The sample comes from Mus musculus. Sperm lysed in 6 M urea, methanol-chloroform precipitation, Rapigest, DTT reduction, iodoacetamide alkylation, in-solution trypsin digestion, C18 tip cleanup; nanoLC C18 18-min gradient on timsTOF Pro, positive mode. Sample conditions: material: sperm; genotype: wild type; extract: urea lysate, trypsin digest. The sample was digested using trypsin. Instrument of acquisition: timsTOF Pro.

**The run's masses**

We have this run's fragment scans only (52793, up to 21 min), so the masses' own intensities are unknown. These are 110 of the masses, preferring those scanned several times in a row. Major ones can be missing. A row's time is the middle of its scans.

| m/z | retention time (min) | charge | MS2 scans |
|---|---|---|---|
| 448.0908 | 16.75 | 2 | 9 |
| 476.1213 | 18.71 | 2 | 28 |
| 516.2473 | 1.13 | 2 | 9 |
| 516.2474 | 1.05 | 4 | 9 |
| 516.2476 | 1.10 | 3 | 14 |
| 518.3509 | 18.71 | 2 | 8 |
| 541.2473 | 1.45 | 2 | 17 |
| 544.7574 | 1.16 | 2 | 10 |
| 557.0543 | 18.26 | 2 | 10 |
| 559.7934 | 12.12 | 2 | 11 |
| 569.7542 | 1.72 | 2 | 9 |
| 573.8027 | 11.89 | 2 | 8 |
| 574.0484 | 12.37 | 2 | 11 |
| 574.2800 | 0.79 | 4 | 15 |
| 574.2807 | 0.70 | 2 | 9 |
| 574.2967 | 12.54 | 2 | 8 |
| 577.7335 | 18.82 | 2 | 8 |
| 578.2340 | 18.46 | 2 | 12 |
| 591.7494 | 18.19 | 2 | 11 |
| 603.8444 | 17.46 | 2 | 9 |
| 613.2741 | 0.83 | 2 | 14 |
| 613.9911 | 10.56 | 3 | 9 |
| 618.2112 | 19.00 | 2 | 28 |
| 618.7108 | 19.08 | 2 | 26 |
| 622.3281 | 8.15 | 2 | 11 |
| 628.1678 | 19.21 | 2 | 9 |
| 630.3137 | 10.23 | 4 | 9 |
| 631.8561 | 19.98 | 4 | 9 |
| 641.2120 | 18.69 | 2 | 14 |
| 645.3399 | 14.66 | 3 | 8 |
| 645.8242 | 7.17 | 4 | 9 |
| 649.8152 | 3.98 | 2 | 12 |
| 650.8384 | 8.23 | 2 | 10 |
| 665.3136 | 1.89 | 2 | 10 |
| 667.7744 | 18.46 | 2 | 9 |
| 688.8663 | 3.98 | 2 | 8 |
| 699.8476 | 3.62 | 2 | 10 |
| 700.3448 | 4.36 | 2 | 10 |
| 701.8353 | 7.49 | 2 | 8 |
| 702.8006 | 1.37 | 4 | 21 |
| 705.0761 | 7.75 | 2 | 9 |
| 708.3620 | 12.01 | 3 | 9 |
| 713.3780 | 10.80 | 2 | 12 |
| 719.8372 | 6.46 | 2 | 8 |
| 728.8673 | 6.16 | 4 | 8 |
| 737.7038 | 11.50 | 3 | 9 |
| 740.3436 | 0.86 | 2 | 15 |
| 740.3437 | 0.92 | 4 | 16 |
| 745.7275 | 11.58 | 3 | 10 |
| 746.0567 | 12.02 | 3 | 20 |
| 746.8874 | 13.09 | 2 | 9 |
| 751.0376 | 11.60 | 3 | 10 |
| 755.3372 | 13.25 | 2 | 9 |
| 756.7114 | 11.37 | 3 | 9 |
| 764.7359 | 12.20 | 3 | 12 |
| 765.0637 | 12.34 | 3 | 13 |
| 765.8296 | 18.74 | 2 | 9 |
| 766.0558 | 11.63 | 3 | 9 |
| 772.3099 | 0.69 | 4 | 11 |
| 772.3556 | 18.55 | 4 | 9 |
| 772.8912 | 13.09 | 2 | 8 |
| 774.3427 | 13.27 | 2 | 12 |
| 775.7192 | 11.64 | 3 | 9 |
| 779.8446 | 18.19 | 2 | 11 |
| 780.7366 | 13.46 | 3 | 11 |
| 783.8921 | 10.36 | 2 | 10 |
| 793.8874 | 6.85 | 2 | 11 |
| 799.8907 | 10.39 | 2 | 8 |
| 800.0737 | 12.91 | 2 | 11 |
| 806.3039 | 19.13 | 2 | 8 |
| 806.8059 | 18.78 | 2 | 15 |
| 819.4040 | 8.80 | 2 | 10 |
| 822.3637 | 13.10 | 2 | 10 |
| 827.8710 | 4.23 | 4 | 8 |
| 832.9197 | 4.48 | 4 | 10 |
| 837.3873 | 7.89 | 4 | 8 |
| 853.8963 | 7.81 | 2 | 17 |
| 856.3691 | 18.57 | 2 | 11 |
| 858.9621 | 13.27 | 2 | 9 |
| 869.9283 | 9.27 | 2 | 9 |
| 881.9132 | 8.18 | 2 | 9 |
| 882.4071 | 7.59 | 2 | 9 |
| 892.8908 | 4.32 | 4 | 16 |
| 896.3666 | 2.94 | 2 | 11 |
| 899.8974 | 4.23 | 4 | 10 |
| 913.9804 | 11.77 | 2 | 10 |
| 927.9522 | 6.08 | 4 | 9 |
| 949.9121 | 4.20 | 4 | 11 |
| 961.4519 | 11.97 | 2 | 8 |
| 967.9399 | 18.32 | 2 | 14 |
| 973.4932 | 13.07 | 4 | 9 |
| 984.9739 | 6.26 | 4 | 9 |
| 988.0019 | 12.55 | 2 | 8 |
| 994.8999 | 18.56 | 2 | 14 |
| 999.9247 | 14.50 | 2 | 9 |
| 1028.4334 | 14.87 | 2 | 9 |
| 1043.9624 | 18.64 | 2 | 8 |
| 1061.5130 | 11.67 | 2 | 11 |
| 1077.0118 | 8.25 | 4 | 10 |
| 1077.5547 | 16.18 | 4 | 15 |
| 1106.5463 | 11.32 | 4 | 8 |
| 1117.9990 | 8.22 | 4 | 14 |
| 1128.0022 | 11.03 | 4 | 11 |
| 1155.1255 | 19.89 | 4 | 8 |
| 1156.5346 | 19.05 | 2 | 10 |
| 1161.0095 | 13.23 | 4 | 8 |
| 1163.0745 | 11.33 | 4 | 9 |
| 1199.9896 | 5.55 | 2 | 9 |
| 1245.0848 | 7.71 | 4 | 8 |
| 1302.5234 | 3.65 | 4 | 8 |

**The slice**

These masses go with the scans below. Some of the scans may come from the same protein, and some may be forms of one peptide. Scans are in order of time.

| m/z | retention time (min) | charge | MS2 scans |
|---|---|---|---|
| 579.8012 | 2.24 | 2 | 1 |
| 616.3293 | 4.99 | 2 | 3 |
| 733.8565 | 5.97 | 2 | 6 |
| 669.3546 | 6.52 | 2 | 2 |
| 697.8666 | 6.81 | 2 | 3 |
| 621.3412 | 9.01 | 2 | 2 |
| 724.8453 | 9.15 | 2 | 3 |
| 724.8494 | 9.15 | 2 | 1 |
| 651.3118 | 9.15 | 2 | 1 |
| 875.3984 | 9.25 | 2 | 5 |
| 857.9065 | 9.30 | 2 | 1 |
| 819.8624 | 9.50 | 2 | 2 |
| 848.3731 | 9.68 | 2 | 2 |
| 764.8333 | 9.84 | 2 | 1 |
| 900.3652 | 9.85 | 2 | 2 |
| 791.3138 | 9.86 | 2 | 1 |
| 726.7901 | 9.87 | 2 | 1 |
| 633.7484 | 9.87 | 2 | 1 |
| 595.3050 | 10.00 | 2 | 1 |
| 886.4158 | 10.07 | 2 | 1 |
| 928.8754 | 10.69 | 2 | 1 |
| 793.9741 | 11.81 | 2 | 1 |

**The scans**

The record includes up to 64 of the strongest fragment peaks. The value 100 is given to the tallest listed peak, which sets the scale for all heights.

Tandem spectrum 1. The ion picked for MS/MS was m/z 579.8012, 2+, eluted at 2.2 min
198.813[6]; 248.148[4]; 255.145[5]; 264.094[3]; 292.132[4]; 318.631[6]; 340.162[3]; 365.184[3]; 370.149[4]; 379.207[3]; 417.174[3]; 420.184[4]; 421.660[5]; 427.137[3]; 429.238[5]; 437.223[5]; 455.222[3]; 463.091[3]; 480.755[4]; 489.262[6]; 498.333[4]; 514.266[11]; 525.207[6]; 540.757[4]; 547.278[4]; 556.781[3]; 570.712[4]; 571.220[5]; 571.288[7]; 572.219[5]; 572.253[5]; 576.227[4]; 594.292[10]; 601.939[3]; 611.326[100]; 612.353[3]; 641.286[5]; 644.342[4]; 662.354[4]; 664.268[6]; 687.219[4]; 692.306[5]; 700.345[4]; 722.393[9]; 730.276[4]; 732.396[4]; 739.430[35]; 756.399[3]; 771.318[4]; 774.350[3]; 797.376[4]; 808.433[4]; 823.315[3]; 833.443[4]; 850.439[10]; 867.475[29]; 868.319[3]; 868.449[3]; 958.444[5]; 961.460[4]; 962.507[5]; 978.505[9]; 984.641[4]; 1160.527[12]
Proposed peptide: YQQKPGNAPR
Conf.: fair
From: ScFv 6H8 protein (scFv 6H8, Q7TQM2), if the peptide is right
Labelled peaks:
- y5, 514.27
- y6 +P, 611.33
- y7 +K, 739.43
- y8 +Q, 867.48
- b2 +YQ, 292.13
- b3 +Q, 420.18
- y2-NH3, 255.15
- y6-NH3, 594.29
- y7-NH3, 722.39
- y8-NH3, 850.44
- y9-NH3, 978.51
- parent-NH3++, 571.29
- PGNA internal, 340.16

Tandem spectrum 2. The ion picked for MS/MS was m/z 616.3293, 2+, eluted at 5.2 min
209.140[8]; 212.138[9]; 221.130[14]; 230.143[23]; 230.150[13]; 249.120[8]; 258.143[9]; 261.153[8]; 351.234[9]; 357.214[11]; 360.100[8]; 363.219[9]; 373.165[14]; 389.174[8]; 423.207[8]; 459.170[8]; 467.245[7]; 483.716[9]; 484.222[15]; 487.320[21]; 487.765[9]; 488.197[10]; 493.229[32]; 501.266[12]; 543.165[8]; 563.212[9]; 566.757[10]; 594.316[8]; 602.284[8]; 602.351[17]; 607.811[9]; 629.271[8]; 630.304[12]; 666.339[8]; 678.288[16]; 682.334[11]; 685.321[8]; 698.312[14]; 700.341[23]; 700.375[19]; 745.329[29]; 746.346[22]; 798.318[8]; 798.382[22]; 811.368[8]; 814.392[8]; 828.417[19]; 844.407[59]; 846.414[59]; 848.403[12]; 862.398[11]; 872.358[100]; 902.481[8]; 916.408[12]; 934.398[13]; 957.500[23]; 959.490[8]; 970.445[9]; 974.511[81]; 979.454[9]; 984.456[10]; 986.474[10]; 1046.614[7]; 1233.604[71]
Proposed peptide: [Carbamidomethyl]-SLKDEDVLQK
Conf.: fair
From: Very-long-chain enoyl-CoA reductase (Tecr, Q9CY27), if the peptide is right
Labelled peaks:
- y4, 487.32
- y5 +D, 602.35
- y7 +DE, 846.41
- y8 +K, 974.51
- y8++, 487.77
- b2 +[Carbamidomethyl]-SL, 258.14
- b4 +KD, 501.27
- b5 +E, 630.30
- b6 +D, 745.33
- b6++, 373.17
- b7 +V, 844.41
- b8 +L, 957.50
- y7-H2O, 828.42
- a2, 230.15
- parent-NH3++, 607.81
- DED internal, 360.10
- DEDV internal, 459.17
- KDED internal, 488.20

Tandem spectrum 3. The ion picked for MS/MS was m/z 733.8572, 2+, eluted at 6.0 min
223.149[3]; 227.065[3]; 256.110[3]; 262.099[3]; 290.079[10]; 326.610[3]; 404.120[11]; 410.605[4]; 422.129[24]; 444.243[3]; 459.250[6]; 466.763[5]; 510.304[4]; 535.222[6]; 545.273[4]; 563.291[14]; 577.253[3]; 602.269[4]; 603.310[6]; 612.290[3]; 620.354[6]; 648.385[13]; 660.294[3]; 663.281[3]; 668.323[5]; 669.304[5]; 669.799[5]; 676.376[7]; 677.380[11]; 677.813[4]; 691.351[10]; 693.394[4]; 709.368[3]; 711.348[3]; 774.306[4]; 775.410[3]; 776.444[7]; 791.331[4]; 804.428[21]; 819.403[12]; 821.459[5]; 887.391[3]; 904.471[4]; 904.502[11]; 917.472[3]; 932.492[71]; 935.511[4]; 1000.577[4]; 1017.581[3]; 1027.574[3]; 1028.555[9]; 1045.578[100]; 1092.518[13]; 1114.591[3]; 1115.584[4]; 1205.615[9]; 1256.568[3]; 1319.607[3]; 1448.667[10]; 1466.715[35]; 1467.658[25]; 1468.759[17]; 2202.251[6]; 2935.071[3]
Proposed peptide: IPQSHIQQIC[Carbamidomethyl]EN
Conf.: firm
From: Glutathione S-transferase LANCL1 (Lancl1, O89112)
Labelled peaks:
- y2 +EN, 262.10
- y3 +C[Carbamidomethyl], 422.13
- y4 +I, 535.22
- y5 +Q, 663.28
- y6 +Q, 791.33
- y10, 1256.57
- b5, 563.29
- b6 +I, 676.38
- b7 +Q, 804.43
- b8 +Q, 932.49
- b9 +I, 1045.58
- b10 +C[Carbamidomethyl], 1205.62
- b10++, 603.31
- y3-H2O, 404.12
- y6-NH3, 774.31
- y7-NH3, 887.39
- b5-H2O, 545.27
- b9-H2O, 1027.57
- b9-NH3, 1028.56
- a6, 648.39
- a7, 776.44
- a8, 904.50
- a9, 1017.58
- C[Carbamidomethyl]E internal, 290.08
- PQSHIQ internal, 691.35

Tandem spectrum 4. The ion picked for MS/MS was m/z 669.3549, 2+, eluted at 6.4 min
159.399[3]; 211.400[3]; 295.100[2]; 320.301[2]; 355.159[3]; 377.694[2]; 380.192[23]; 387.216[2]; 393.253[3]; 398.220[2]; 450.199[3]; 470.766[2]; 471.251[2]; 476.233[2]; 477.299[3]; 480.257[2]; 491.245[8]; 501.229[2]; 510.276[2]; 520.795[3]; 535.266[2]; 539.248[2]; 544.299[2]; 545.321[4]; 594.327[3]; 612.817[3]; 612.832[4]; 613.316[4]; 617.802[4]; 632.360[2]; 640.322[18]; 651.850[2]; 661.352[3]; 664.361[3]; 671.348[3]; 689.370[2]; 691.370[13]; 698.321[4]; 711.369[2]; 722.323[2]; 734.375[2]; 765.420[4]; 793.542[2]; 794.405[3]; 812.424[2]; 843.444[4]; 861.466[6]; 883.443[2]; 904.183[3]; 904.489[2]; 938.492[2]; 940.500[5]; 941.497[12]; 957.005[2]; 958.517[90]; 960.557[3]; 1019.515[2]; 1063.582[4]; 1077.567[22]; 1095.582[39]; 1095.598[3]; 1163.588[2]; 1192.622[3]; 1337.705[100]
Proposed peptide: IEHPGLSIGDTAK
Conf.: firm
From: High mobility group protein B2 (Hmgb2, P30681)
Labelled peaks:
- y5, 491.25
- y7 +SI, 691.37
- y9 +GL, 861.47
- y10 +P, 958.52
- y11 +H, 1095.58
- y12++ +E, 612.82
- b3 +IEH, 380.19
- b7, 734.38
- b9 +IG, 904.49
- b10 +D, 1019.52
- y10-H2O, 940.50
- y10-NH3, 941.50
- y10-NH3++, 471.25
- y11-H2O, 1077.57
- parent, 1337.71
- y12++ iso1, 613.32

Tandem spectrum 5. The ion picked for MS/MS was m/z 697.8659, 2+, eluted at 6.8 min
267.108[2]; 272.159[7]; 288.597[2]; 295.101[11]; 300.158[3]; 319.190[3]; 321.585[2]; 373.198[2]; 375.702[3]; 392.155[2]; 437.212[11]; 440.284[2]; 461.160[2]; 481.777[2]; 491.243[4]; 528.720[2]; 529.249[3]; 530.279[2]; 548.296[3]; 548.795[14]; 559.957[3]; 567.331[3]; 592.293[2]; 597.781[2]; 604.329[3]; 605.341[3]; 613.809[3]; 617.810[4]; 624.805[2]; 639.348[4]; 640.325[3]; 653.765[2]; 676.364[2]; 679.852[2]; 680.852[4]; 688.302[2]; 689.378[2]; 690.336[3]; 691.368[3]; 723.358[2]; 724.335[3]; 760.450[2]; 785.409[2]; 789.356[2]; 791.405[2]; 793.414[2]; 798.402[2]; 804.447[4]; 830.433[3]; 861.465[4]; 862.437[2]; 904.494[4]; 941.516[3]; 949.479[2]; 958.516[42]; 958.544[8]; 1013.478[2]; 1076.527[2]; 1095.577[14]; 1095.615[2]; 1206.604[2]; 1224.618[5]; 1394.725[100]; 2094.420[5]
Against scan 4, this peptide measures about 57.02 Da heavier. Recurring here: that scan's y5, y7, y9, y10 and y11. Shifted by that mass: that scan's b3 to 437.21, b7 to 791.41, b10 to 1076.53.
Proposed peptide: [Carbamidomethyl]-IEHPGLSIGDTAK
Conf.: good
From: High mobility group protein B2 (Hmgb2, P30681)
Labelled peaks:
- y5, 491.24
- y6 +I, 604.33
- y7 +S, 691.37
- y8 +L, 804.45
- y9 +G, 861.47
- y10 +P, 958.52
- y11 +H, 1095.58
- y11++, 548.30
- y12 +E, 1224.62
- b2 +[Carbamidomethyl]-IE, 300.16
- b3 +H, 437.21
- b7, 791.41
- b8 +I, 904.49
- b10 +GD, 1076.53
- b12++ +TA, 624.81
- y12-H2O, 1206.60
- a2, 272.16
- parent, 1394.73

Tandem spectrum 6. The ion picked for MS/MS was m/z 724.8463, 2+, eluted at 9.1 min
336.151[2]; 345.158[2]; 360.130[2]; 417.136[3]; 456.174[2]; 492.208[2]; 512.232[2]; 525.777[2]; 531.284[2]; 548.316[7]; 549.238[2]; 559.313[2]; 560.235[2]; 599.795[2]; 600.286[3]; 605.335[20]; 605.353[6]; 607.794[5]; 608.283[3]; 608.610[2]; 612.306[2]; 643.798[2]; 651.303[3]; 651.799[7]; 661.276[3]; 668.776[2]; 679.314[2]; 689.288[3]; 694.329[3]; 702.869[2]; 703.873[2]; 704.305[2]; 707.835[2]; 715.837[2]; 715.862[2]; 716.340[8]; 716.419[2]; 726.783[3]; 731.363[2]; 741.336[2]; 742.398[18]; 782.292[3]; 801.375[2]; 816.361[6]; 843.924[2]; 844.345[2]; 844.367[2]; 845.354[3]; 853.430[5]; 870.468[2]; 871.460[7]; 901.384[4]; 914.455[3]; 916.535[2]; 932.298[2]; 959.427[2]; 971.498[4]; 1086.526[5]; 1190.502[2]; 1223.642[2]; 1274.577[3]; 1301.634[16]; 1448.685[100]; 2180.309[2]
Proposed peptide: FSQDTQHGPYLR
Conf.: firm
From: Radial spoke head protein 6 homolog A (Rsph6a, Q8CDR2)
Labelled peaks:
- y4, 548.32
- y5 +G, 605.34
- y6 +H, 742.40
- y7 +Q, 870.47
- y8 +T, 971.50
- y9 +D, 1086.53
- y10++ +Q, 607.79
- y11 +S, 1301.63
- y11++, 651.30
- b7, 844.37
- b8 +G, 901.38
- b11 +PYL, 1274.58
- y4-NH3, 531.28
- y7-NH3, 853.43
- b3-H2O, 345.16
- b6-H2O, 689.29
- a7, 816.36
- parent-H2O++, 715.84
- parent-NH3++, 716.34
- parent, 1448.69

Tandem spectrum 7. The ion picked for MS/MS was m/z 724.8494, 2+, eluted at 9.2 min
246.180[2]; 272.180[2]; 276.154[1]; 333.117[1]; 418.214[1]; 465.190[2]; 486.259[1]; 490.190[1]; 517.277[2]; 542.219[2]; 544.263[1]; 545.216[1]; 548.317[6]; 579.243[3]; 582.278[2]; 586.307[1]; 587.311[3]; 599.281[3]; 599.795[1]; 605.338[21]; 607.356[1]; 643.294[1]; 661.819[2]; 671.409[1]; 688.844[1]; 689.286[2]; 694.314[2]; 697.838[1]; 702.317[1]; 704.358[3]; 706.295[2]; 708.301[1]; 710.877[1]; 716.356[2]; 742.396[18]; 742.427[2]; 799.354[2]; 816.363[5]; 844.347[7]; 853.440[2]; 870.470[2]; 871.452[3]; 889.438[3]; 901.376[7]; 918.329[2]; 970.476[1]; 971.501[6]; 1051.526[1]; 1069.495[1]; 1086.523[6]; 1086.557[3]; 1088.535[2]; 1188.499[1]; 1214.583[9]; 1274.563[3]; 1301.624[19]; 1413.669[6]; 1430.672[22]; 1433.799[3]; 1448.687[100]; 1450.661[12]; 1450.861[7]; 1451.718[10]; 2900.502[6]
Same precursor as scan 6 and at about the same time. The peaks in common include scan 6's b11, y4, y5, y6, y7, y8, y9 and y11.
Proposed peptide: FSQDTQHGPYLR
Conf.: firm
From: Radial spoke head protein 6 homolog A (Rsph6a, Q8CDR2)
Labelled peaks:
- y4, 548.32
- y5 +G, 605.34
- y6 +H, 742.40
- y7 +Q, 870.47
- y8 +T, 971.50
- y8++, 486.26
- y9 +D, 1086.52
- y10 +Q, 1214.58
- y11 +S, 1301.62
- b5, 579.24
- b7 +QH, 844.35
- b8 +G, 901.38
- b11 +PYL, 1274.56
- y7-NH3, 853.44
- y9-NH3, 1069.50
- y10-NH3++, 599.28
- b6-H2O, 689.29
- a7, 816.36
- parent, 1448.69

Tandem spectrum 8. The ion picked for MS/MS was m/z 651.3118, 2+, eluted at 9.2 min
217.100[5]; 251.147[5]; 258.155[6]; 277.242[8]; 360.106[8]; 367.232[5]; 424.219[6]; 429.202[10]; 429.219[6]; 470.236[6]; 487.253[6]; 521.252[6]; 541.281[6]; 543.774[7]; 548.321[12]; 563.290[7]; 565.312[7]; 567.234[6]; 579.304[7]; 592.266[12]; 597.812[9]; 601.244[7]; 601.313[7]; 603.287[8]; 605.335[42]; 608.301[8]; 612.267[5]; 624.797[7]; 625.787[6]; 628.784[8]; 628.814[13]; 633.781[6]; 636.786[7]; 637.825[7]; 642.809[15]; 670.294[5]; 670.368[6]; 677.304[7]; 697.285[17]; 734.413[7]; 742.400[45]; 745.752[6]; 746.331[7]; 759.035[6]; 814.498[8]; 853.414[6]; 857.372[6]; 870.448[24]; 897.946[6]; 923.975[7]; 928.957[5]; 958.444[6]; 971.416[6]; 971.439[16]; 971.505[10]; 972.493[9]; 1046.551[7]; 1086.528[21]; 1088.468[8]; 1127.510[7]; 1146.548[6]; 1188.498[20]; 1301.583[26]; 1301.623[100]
Relative to scan 6, the neutral mass is about 147.07 Da lighter. Recurring here: that scan's y4, y5, y6, y8 and y9. Shifted by that mass: scan 6's b7 to 697.29 (b6 here), b11 to 1127.51 (b10 here).
Proposed peptide: SQDTQHGPYLR
Conf.: firm
From: Radial spoke head protein 6 homolog A (Rsph6a, Q8CDR2)
Labelled peaks:
- y4, 548.32
- y5 +G, 605.34
- y6 +H, 742.40
- y7 +Q, 870.45
- y8 +T, 971.51
- y9 +D, 1086.53
- y9++, 543.77
- b6, 697.29
- b10, 1127.51
- parent-NH3++, 642.81
- parent, 1301.62

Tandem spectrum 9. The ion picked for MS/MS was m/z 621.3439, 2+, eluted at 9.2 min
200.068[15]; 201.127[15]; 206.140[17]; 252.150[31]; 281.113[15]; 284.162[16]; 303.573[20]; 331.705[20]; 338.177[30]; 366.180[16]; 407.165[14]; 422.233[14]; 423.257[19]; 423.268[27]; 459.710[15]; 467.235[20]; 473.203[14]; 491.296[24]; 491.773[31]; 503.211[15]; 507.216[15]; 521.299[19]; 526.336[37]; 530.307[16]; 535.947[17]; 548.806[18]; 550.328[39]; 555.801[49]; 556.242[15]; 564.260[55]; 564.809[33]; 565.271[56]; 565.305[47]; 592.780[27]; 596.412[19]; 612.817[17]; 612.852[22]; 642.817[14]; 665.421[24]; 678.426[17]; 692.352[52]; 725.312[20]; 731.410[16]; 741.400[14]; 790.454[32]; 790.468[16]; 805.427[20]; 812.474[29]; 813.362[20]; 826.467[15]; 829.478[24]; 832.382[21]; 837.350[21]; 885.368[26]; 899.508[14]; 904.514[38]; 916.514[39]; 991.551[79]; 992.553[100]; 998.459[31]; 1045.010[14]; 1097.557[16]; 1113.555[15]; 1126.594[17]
Proposed peptide: LHSLVKPSVDF
Conf.: firm
From: Glutathione S-transferase LANCL1 (Lancl1, O89112)
Labelled peaks:
- y2 +DF, 281.11
- y5 +PSV, 564.26
- y6 +K, 692.35
- y8 +LV, 904.51
- y9 +S, 991.55
- y10++ +H, 564.81
- b3 +LHS, 338.18
- b5 +LV, 550.33
- b6 +K, 678.43
- y10-H2O++, 555.80

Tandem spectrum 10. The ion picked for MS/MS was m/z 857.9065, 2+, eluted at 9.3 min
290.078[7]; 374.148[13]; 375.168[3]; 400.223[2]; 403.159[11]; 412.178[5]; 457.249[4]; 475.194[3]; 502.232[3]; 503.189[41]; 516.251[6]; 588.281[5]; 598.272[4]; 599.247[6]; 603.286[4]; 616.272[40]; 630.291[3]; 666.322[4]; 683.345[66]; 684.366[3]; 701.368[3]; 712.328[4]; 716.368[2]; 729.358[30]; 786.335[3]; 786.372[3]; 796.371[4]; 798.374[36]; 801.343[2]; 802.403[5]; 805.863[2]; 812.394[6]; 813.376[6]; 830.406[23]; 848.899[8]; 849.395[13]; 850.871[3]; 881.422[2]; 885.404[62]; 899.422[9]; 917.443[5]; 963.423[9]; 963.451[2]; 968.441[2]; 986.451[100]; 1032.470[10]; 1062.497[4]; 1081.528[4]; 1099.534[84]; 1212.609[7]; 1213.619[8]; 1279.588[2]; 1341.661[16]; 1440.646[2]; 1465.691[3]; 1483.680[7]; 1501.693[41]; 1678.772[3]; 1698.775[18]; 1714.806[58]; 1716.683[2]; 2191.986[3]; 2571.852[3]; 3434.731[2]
Proposed peptide: NVC[Carbamidomethyl]EILTSDPEGGPAR
Conf.: firm
From: Ropporin-1-like protein (Ropn1l, Q9EQ00)
Labelled peaks:
- y5, 457.25
- y7 +PE, 683.35
- y8 +D, 798.37
- y9 +S, 885.40
- y10 +T, 986.45
- y11 +L, 1099.53
- y12 +I, 1212.61
- y13 +E, 1341.66
- y14 +C[Carbamidomethyl], 1501.69
- b3 +NVC[Carbamidomethyl], 374.15
- b4 +E, 503.19
- b5 +I, 616.27
- b6 +L, 729.36
- b7 +T, 830.41
- b8 +S, 917.44
- b9 +D, 1032.47
- y7-NH3, 666.32
- y10-H2O, 968.44
- y11-H2O, 1081.53
- y14-H2O, 1483.68
- b5-NH3, 599.25
- b6-NH3, 712.33
- b7-H2O, 812.39
- b7-NH3, 813.38
- b8-H2O, 899.42
- a4, 475.19
- a5, 588.28
- a6, 701.37
- parent-H2O++, 848.90
- parent-NH3++, 849.40
- parent, 1714.81
- C[Carbamidomethyl]E internal, 290.08
- VC[Carbamidomethyl]EI internal, 502.23
- C[Carbamidomethyl]EIL internal, 516.25
- y12 iso1, 1213.62

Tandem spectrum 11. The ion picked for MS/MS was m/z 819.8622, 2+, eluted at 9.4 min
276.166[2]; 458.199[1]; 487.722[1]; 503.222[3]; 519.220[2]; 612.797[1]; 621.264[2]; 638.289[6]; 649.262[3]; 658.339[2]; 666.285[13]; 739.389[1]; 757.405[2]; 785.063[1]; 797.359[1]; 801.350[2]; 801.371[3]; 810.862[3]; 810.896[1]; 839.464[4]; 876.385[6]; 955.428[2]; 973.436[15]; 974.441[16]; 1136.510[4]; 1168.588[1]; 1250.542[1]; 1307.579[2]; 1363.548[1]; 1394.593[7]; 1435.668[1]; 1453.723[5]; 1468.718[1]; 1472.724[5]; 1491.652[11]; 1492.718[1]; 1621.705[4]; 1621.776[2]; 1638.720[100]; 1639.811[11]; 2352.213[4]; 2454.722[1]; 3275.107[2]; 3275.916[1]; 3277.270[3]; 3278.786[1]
Proposed peptide: FPSGNYPPC[Carbamidomethyl]LDDTR
Conf.: firm
From: Glutathione S-transferase LANCL1 (Lancl1, O89112)
Labelled peaks:
- y2 +TR, 276.17
- y7, 876.39
- y8 +P, 973.44
- y9 +Y, 1136.51
- y10 +N, 1250.54
- y12 +SG, 1394.59
- y13 +P, 1491.65
- b5, 503.22
- b6 +Y, 666.29
- b12, 1363.55
- y8-H2O, 955.43
- b6-NH3, 649.26
- a6, 638.29
- parent-H2O++, 810.86
- parent, 1638.72
- PSGNY internal, 519.22
- y8 iso1, 974.44

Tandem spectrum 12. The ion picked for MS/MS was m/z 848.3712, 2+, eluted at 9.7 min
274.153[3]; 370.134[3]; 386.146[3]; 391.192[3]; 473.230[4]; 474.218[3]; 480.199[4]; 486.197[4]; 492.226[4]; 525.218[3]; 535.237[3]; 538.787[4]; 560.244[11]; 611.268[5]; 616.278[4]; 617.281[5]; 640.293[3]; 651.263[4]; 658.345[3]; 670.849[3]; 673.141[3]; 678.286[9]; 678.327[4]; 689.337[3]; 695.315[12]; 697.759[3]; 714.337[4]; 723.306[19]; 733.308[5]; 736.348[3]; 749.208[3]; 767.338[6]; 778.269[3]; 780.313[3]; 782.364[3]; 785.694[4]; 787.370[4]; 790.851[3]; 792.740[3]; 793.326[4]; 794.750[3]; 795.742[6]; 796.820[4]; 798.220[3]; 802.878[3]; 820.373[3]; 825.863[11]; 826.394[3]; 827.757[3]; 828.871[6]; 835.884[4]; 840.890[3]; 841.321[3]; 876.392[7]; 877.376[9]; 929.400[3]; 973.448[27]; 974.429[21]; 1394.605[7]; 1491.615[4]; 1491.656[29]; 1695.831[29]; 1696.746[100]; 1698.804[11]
Proposed peptide: [Carbamidomethyl]-FPSGNYPPC[Carbamidomethyl]LDDTR
Conf.: tentative
From: Glutathione S-transferase LANCL1 (Lancl1, O89112), if the peptide is right
Labelled peaks:
- y3 +DTR, 391.19
- y7, 876.39
- y8 +P, 973.45
- y12, 1394.61
- y13 +P, 1491.66
- b5, 560.24
- b6 +Y, 723.31
- b7 +P, 820.37
- a2, 274.15
- a6, 695.32
- PSGNYP internal, 616.28

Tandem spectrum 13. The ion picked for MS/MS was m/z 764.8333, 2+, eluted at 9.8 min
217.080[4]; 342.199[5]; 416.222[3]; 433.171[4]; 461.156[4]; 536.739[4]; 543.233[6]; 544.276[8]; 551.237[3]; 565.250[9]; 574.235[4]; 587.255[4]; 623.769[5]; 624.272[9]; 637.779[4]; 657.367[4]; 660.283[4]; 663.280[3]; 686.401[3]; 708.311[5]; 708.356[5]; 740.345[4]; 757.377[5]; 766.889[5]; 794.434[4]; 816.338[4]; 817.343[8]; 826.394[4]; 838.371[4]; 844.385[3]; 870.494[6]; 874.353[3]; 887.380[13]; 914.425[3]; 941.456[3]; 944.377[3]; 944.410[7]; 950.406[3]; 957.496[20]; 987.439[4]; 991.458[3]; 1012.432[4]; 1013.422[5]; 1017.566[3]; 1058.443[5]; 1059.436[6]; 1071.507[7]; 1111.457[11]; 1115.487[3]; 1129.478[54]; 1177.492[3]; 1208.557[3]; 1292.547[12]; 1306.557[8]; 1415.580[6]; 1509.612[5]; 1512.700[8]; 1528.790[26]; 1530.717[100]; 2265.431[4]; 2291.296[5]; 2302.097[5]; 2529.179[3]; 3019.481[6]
Proposed peptide: GYGLC[Carbamidomethyl]HGAAGNAYAF
Conf.: firm
From: Glutathione S-transferase LANCL1 (Lancl1, O89112)
Labelled peaks:
- b5, 551.24
- b8 +HGA, 816.34
- b9 +A, 887.38
- b10 +G, 944.41
- b11 +N, 1058.44
- b12 +A, 1129.48
- b12++, 565.25
- b13 +Y, 1292.55
- b12-H2O, 1111.46
- b13-H2O++, 637.78

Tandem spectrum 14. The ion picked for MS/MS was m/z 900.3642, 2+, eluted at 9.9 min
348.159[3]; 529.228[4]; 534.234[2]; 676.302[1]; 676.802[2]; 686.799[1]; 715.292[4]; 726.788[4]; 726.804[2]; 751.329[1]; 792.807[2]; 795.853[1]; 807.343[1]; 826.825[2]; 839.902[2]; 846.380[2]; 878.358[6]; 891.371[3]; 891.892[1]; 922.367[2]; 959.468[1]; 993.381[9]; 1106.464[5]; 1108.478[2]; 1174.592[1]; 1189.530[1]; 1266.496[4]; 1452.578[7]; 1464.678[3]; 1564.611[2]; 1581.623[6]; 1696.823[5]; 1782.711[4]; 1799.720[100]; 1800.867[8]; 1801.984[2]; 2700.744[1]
Proposed peptide: FAEWC[Carbamidomethyl]LDYGEHGC[Carbamidomethyl]R
Conf.: firm
From: Glutathione S-transferase LANCL1 (Lancl1, O89112)
Labelled peaks:
- y4, 529.23
- y6 +GE, 715.29
- y7 +Y, 878.36
- y8 +D, 993.38
- y9 +L, 1106.46
- y10 +C[Carbamidomethyl], 1266.50
- y11 +W, 1452.58
- y11++, 726.79
- y12 +E, 1581.62
- y13++ +A, 826.83
- b3 +FAE, 348.16
- b4 +W, 534.23
- b6 +C[Carbamidomethyl]L, 807.34
- b7 +D, 922.37
- y12-NH3, 1564.61
- parent-H2O++, 891.37
- parent, 1799.72

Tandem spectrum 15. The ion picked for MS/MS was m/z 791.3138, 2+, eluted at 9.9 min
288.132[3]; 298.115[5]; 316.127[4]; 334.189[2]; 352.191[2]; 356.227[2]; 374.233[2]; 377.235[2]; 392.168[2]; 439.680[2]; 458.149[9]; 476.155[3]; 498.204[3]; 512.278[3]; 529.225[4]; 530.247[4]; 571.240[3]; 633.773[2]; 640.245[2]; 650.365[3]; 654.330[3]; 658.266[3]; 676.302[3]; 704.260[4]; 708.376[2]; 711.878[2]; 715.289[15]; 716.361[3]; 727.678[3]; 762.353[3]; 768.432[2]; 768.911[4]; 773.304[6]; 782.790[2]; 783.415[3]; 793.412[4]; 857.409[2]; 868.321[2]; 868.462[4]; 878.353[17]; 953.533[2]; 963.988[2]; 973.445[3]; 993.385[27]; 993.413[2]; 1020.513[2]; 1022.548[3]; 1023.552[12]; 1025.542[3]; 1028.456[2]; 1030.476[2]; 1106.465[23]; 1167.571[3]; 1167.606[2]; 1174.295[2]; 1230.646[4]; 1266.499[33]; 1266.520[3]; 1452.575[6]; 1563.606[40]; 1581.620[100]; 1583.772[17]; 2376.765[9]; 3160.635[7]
Relative to scan 14, the neutral mass is about 218.10 Da lighter. Recurring here: scan 14's y4, y6, y7, y8, y9, y10 and y11. Shifted by that mass: that scan's b4 to 316.13 (b2 here), b7 to 704.26 (b5 here).
Proposed peptide: EWC[Carbamidomethyl]LDYGEHGC[Carbamidomethyl]R
Conf.: firm
From: Glutathione S-transferase LANCL1 (Lancl1, O89112)
Labelled peaks:
- y3 +GC[Carbamidomethyl]R, 392.17
- y4 +H, 529.23
- y5 +E, 658.27
- y6 +G, 715.29
- y7 +Y, 878.35
- y7++, 439.68
- y8 +D, 993.39
- y9 +L, 1106.47
- y10 +C[Carbamidomethyl], 1266.50
- y11 +W, 1452.58
- b2 +EW, 316.13
- b3 +C[Carbamidomethyl], 476.16
- b5 +LD, 704.26
- b2-H2O, 298.12
- b3-H2O, 458.15
- a2, 288.13
- parent-NH3++, 782.79

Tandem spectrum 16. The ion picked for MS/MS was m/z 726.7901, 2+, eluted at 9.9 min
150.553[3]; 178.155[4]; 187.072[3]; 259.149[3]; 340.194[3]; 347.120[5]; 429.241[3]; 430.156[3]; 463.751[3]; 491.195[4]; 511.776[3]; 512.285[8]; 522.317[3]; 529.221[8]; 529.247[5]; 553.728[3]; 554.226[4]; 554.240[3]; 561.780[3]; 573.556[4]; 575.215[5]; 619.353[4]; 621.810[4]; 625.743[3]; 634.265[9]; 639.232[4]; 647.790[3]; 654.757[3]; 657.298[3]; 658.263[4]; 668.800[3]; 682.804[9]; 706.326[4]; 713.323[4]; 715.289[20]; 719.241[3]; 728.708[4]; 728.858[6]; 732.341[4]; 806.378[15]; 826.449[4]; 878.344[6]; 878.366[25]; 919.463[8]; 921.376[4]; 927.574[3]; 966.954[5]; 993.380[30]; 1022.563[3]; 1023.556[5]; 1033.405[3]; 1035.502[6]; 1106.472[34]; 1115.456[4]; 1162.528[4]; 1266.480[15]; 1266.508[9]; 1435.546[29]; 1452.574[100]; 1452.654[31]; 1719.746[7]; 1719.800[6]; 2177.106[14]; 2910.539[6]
Against scan 15, the neutral mass is about 129.05 Da lighter. Shared peaks include scan 15's y4, y5, y6, y7, y8, y9 and y10.
Proposed peptide: WC[Carbamidomethyl]LDYGEHGC[Carbamidomethyl]R
Conf.: firm
From: Glutathione S-transferase LANCL1 (Lancl1, O89112)
Labelled peaks:
- y4, 529.22
- y5 +E, 658.26
- y6 +G, 715.29
- y7 +Y, 878.37
- y8 +D, 993.38
- y9 +L, 1106.47
- y9++, 553.73
- y10 +C[Carbamidomethyl], 1266.51
- b2 +WC[Carbamidomethyl], 347.12
- parent, 1452.57

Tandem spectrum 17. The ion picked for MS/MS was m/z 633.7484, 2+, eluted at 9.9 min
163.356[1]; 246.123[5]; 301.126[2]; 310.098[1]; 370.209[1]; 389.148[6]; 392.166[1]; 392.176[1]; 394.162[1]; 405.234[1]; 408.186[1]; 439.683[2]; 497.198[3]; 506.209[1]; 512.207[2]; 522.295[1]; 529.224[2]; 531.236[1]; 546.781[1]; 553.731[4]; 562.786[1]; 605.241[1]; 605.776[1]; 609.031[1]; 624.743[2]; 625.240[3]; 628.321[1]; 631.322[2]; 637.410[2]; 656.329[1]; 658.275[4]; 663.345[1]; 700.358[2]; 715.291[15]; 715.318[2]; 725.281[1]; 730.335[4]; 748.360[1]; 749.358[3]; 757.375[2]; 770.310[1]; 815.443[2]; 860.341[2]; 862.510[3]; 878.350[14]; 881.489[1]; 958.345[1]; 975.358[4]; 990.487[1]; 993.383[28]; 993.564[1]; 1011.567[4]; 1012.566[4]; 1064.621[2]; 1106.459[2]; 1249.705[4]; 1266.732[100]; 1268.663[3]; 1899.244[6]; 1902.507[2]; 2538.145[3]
Against scan 16, the neutral mass is about 186.08 Da lighter. Recurring here: that scan's y4, y5, y6, y7, y8, y9 and y9++.
Proposed peptide: C[Carbamidomethyl]LDYGEHGC[Carbamidomethyl]R
Conf.: firm
From: Glutathione S-transferase LANCL1 (Lancl1, O89112)
Labelled peaks:
- y3 +GC[Carbamidomethyl]R, 392.18
- y4 +H, 529.22
- y5 +E, 658.28
- y6 +G, 715.29
- y7 +Y, 878.35
- y7++, 439.68
- y8 +D, 993.38
- y8++, 497.20
- y9 +L, 1106.46
- y9++, 553.73
- b3 +C[Carbamidomethyl]LD, 389.15
- y4-NH3, 512.21
- y7-H2O, 860.34
- y8-H2O, 975.36
- a2, 246.12
- parent-H2O++, 624.74
- parent-NH3++, 625.24

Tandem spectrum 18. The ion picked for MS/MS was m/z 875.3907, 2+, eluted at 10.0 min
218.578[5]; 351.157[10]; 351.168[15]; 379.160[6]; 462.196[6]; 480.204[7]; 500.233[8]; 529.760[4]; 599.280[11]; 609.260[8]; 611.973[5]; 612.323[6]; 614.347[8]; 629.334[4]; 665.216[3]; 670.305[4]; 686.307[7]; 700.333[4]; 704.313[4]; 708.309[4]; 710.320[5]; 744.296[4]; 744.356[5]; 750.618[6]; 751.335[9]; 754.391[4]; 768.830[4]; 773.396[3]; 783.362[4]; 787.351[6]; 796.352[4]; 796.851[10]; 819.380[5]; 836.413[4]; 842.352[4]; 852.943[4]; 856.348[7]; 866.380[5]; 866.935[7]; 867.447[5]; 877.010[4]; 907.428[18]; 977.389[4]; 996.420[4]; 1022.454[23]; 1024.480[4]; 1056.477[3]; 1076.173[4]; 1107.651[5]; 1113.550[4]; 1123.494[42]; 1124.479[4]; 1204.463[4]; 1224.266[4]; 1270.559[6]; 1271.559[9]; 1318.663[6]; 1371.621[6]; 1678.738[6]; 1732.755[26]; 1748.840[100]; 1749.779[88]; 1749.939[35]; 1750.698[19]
Proposed peptide: ASGYTFTTYWMHWV
Conf.: good
From: ScFv 6H8 protein (scFv 6H8, Q7TQM2)
Labelled peaks:
- y7, 1022.45
- y8 +T, 1123.49
- y9 +F, 1270.56
- y10 +T, 1371.62
- y10++, 686.31
- y12++ +GY, 796.35
- y13 +S, 1678.74
- b4, 379.16
- b5 +T, 480.20
- y12-H2O++, 787.35
- b5-H2O, 462.20
- b6-H2O, 609.26
- b7-H2O, 710.32
- a4, 351.17
- parent-H2O++, 866.38
- y9 iso1, 1271.56

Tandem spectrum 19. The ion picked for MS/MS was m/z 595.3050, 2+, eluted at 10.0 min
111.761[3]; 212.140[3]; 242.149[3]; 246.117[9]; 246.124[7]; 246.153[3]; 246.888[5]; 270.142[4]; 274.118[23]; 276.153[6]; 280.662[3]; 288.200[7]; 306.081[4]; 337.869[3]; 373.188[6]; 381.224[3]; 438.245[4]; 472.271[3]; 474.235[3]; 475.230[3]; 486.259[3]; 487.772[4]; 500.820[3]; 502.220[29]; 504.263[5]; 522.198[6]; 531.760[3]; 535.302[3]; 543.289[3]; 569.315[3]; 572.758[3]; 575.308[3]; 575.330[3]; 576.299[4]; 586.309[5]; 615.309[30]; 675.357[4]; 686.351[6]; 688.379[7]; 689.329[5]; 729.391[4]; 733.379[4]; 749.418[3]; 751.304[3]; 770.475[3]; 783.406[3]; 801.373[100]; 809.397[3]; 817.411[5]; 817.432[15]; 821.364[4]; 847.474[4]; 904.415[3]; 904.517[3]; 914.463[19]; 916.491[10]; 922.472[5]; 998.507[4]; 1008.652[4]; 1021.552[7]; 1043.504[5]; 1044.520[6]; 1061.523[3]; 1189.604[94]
Proposed peptide: unknown

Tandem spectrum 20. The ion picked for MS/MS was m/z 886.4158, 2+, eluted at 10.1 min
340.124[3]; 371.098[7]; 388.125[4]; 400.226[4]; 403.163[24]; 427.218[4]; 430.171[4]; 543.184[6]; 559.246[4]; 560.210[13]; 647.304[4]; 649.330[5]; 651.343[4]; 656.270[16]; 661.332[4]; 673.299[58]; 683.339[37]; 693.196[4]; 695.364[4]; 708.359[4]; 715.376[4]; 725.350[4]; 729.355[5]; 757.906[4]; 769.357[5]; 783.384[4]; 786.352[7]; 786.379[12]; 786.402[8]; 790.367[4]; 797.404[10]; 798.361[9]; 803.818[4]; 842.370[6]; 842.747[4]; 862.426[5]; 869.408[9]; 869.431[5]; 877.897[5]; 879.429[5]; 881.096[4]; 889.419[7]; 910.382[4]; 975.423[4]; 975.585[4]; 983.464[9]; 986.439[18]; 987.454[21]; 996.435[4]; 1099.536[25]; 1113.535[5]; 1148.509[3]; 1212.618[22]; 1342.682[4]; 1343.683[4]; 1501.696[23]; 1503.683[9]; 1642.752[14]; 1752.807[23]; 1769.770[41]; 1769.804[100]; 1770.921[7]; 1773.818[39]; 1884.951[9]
Proposed peptide: no reliable match

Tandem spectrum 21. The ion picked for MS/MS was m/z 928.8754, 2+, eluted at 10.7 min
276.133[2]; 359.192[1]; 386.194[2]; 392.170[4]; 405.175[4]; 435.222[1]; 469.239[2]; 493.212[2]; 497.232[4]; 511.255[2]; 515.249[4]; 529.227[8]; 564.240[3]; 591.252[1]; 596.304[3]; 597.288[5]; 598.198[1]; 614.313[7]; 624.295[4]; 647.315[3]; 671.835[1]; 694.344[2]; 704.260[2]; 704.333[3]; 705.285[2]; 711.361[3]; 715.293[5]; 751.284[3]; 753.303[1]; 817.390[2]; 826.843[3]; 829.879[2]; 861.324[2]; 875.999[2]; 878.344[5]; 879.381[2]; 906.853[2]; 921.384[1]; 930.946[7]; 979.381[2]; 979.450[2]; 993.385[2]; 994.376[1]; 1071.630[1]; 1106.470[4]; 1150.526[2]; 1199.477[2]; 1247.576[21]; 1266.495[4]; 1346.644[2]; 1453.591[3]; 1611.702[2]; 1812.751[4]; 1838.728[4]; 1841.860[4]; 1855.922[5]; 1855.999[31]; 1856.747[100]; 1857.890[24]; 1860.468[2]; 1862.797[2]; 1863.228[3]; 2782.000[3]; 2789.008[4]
Proposed peptide: [Carbamidomethyl]-FAEWC[Carbamidomethyl]LDYGEHGC[Carbamidomethyl]R
Conf.: tentative
From: Glutathione S-transferase LANCL1 (Lancl1, O89112), if the peptide is right
Labelled peaks:
- y3 +GC[Carbamidomethyl]R, 392.17
- y4 +H, 529.23
- y6 +GE, 715.29
- y7 +Y, 878.34
- y8 +D, 993.39
- y9 +L, 1106.47
- y10 +C[Carbamidomethyl], 1266.50
- b2 +[Carbamidomethyl]-FA, 276.13
- b3 +E, 405.18
- b4 +W, 591.25
- b5 +C[Carbamidomethyl], 751.28
- b7 +LD, 979.38
- b9 +YG, 1199.48
- y7-NH3, 861.32
- parent, 1856.75

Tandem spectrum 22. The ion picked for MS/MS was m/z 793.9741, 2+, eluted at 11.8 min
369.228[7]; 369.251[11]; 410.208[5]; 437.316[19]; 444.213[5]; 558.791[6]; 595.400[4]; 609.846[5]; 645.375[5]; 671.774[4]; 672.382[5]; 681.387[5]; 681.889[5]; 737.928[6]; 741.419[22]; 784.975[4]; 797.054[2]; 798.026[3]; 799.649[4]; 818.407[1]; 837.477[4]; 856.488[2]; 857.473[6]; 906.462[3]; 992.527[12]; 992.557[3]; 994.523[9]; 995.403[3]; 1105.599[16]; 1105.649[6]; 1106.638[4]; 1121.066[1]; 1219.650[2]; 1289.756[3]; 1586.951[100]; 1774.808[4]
Proposed peptide: LLAALLHNPQLVER
Conf.: good
From: Ncbp2 antisense 2 (head to head) (Ncbp2as2, A0A0J9YTR2)
Labelled peaks:
- y6, 741.42
- y8 +HN, 992.53
- y9 +L, 1105.60
- y10++ +L, 609.85
- y11 +A, 1289.76
- y11++, 645.38
- b4, 369.25
- y12-NH3++, 672.38
- parent-H2O++, 784.98

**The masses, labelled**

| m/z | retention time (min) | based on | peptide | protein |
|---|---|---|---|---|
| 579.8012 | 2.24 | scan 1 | YQQKPGNAPR (uncertain) | scFv 6H8, if the peptide is right |
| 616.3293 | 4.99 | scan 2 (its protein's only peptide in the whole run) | [Carbamidomethyl]-SLKDEDVLQK (uncertain) | Tecr, if the peptide is right (rests on one peptide) |
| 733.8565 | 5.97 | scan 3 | IPQSHIQQIC[Carbamidomethyl]EN | Lancl1 |
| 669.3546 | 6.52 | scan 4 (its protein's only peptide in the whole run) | IEHPGLSIGDTAK | Hmgb2 (rests on one peptide) |
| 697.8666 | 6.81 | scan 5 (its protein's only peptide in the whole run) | [Carbamidomethyl]-IEHPGLSIGDTAK | Hmgb2 (rests on one peptide) |
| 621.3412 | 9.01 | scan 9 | LHSLVKPSVDF | Lancl1 |
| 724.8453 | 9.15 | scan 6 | FSQDTQHGPYLR | Rsph6a |
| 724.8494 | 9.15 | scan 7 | FSQDTQHGPYLR | Rsph6a |
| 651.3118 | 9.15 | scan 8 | SQDTQHGPYLR | Rsph6a |
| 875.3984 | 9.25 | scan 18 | ASGYTFTTYWMHWV | scFv 6H8 |
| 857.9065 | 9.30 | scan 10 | NVC[Carbamidomethyl]EILTSDPEGGPAR | Ropn1l |
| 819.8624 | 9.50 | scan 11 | FPSGNYPPC[Carbamidomethyl]LDDTR | Lancl1 |
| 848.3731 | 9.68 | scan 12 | [Carbamidomethyl]-FPSGNYPPC[Carbamidomethyl]LDDTR (only a guess) | Lancl1, if the peptide is right |
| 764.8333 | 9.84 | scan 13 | GYGLC[Carbamidomethyl]HGAAGNAYAF | Lancl1 |
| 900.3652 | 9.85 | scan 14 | FAEWC[Carbamidomethyl]LDYGEHGC[Carbamidomethyl]R | Lancl1 |
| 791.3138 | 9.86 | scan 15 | EWC[Carbamidomethyl]LDYGEHGC[Carbamidomethyl]R | Lancl1 |
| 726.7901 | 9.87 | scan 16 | WC[Carbamidomethyl]LDYGEHGC[Carbamidomethyl]R | Lancl1 |
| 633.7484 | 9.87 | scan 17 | C[Carbamidomethyl]LDYGEHGC[Carbamidomethyl]R | Lancl1 |
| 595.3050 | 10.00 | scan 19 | no label | - |
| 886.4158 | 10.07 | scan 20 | no label | - |
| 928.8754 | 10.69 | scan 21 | [Carbamidomethyl]-FAEWC[Carbamidomethyl]LDYGEHGC[Carbamidomethyl]R (only a guess) | Lancl1, if the peptide is right |
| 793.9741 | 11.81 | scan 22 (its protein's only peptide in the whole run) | LLAALLHNPQLVER | Ncbp2as2 (rests on one peptide) |

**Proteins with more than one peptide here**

- Scans 3, 9, 11, 13, 14, 15, 16 and 17: 8 peptides of Glutathione S-transferase LANCL1 (Lancl1, O89112). These scans cover residues 174-185, 240-250, 256-269, 318-332 and 351-364 of its 399 residues. Scans 12 and 21 may belong here too.
- Scans 6, 7 and 8: 2 peptides of Radial spoke head protein 6 homolog A (Rsph6a, Q8CDR2). These scans cover residues 150-161 of its 708 residues.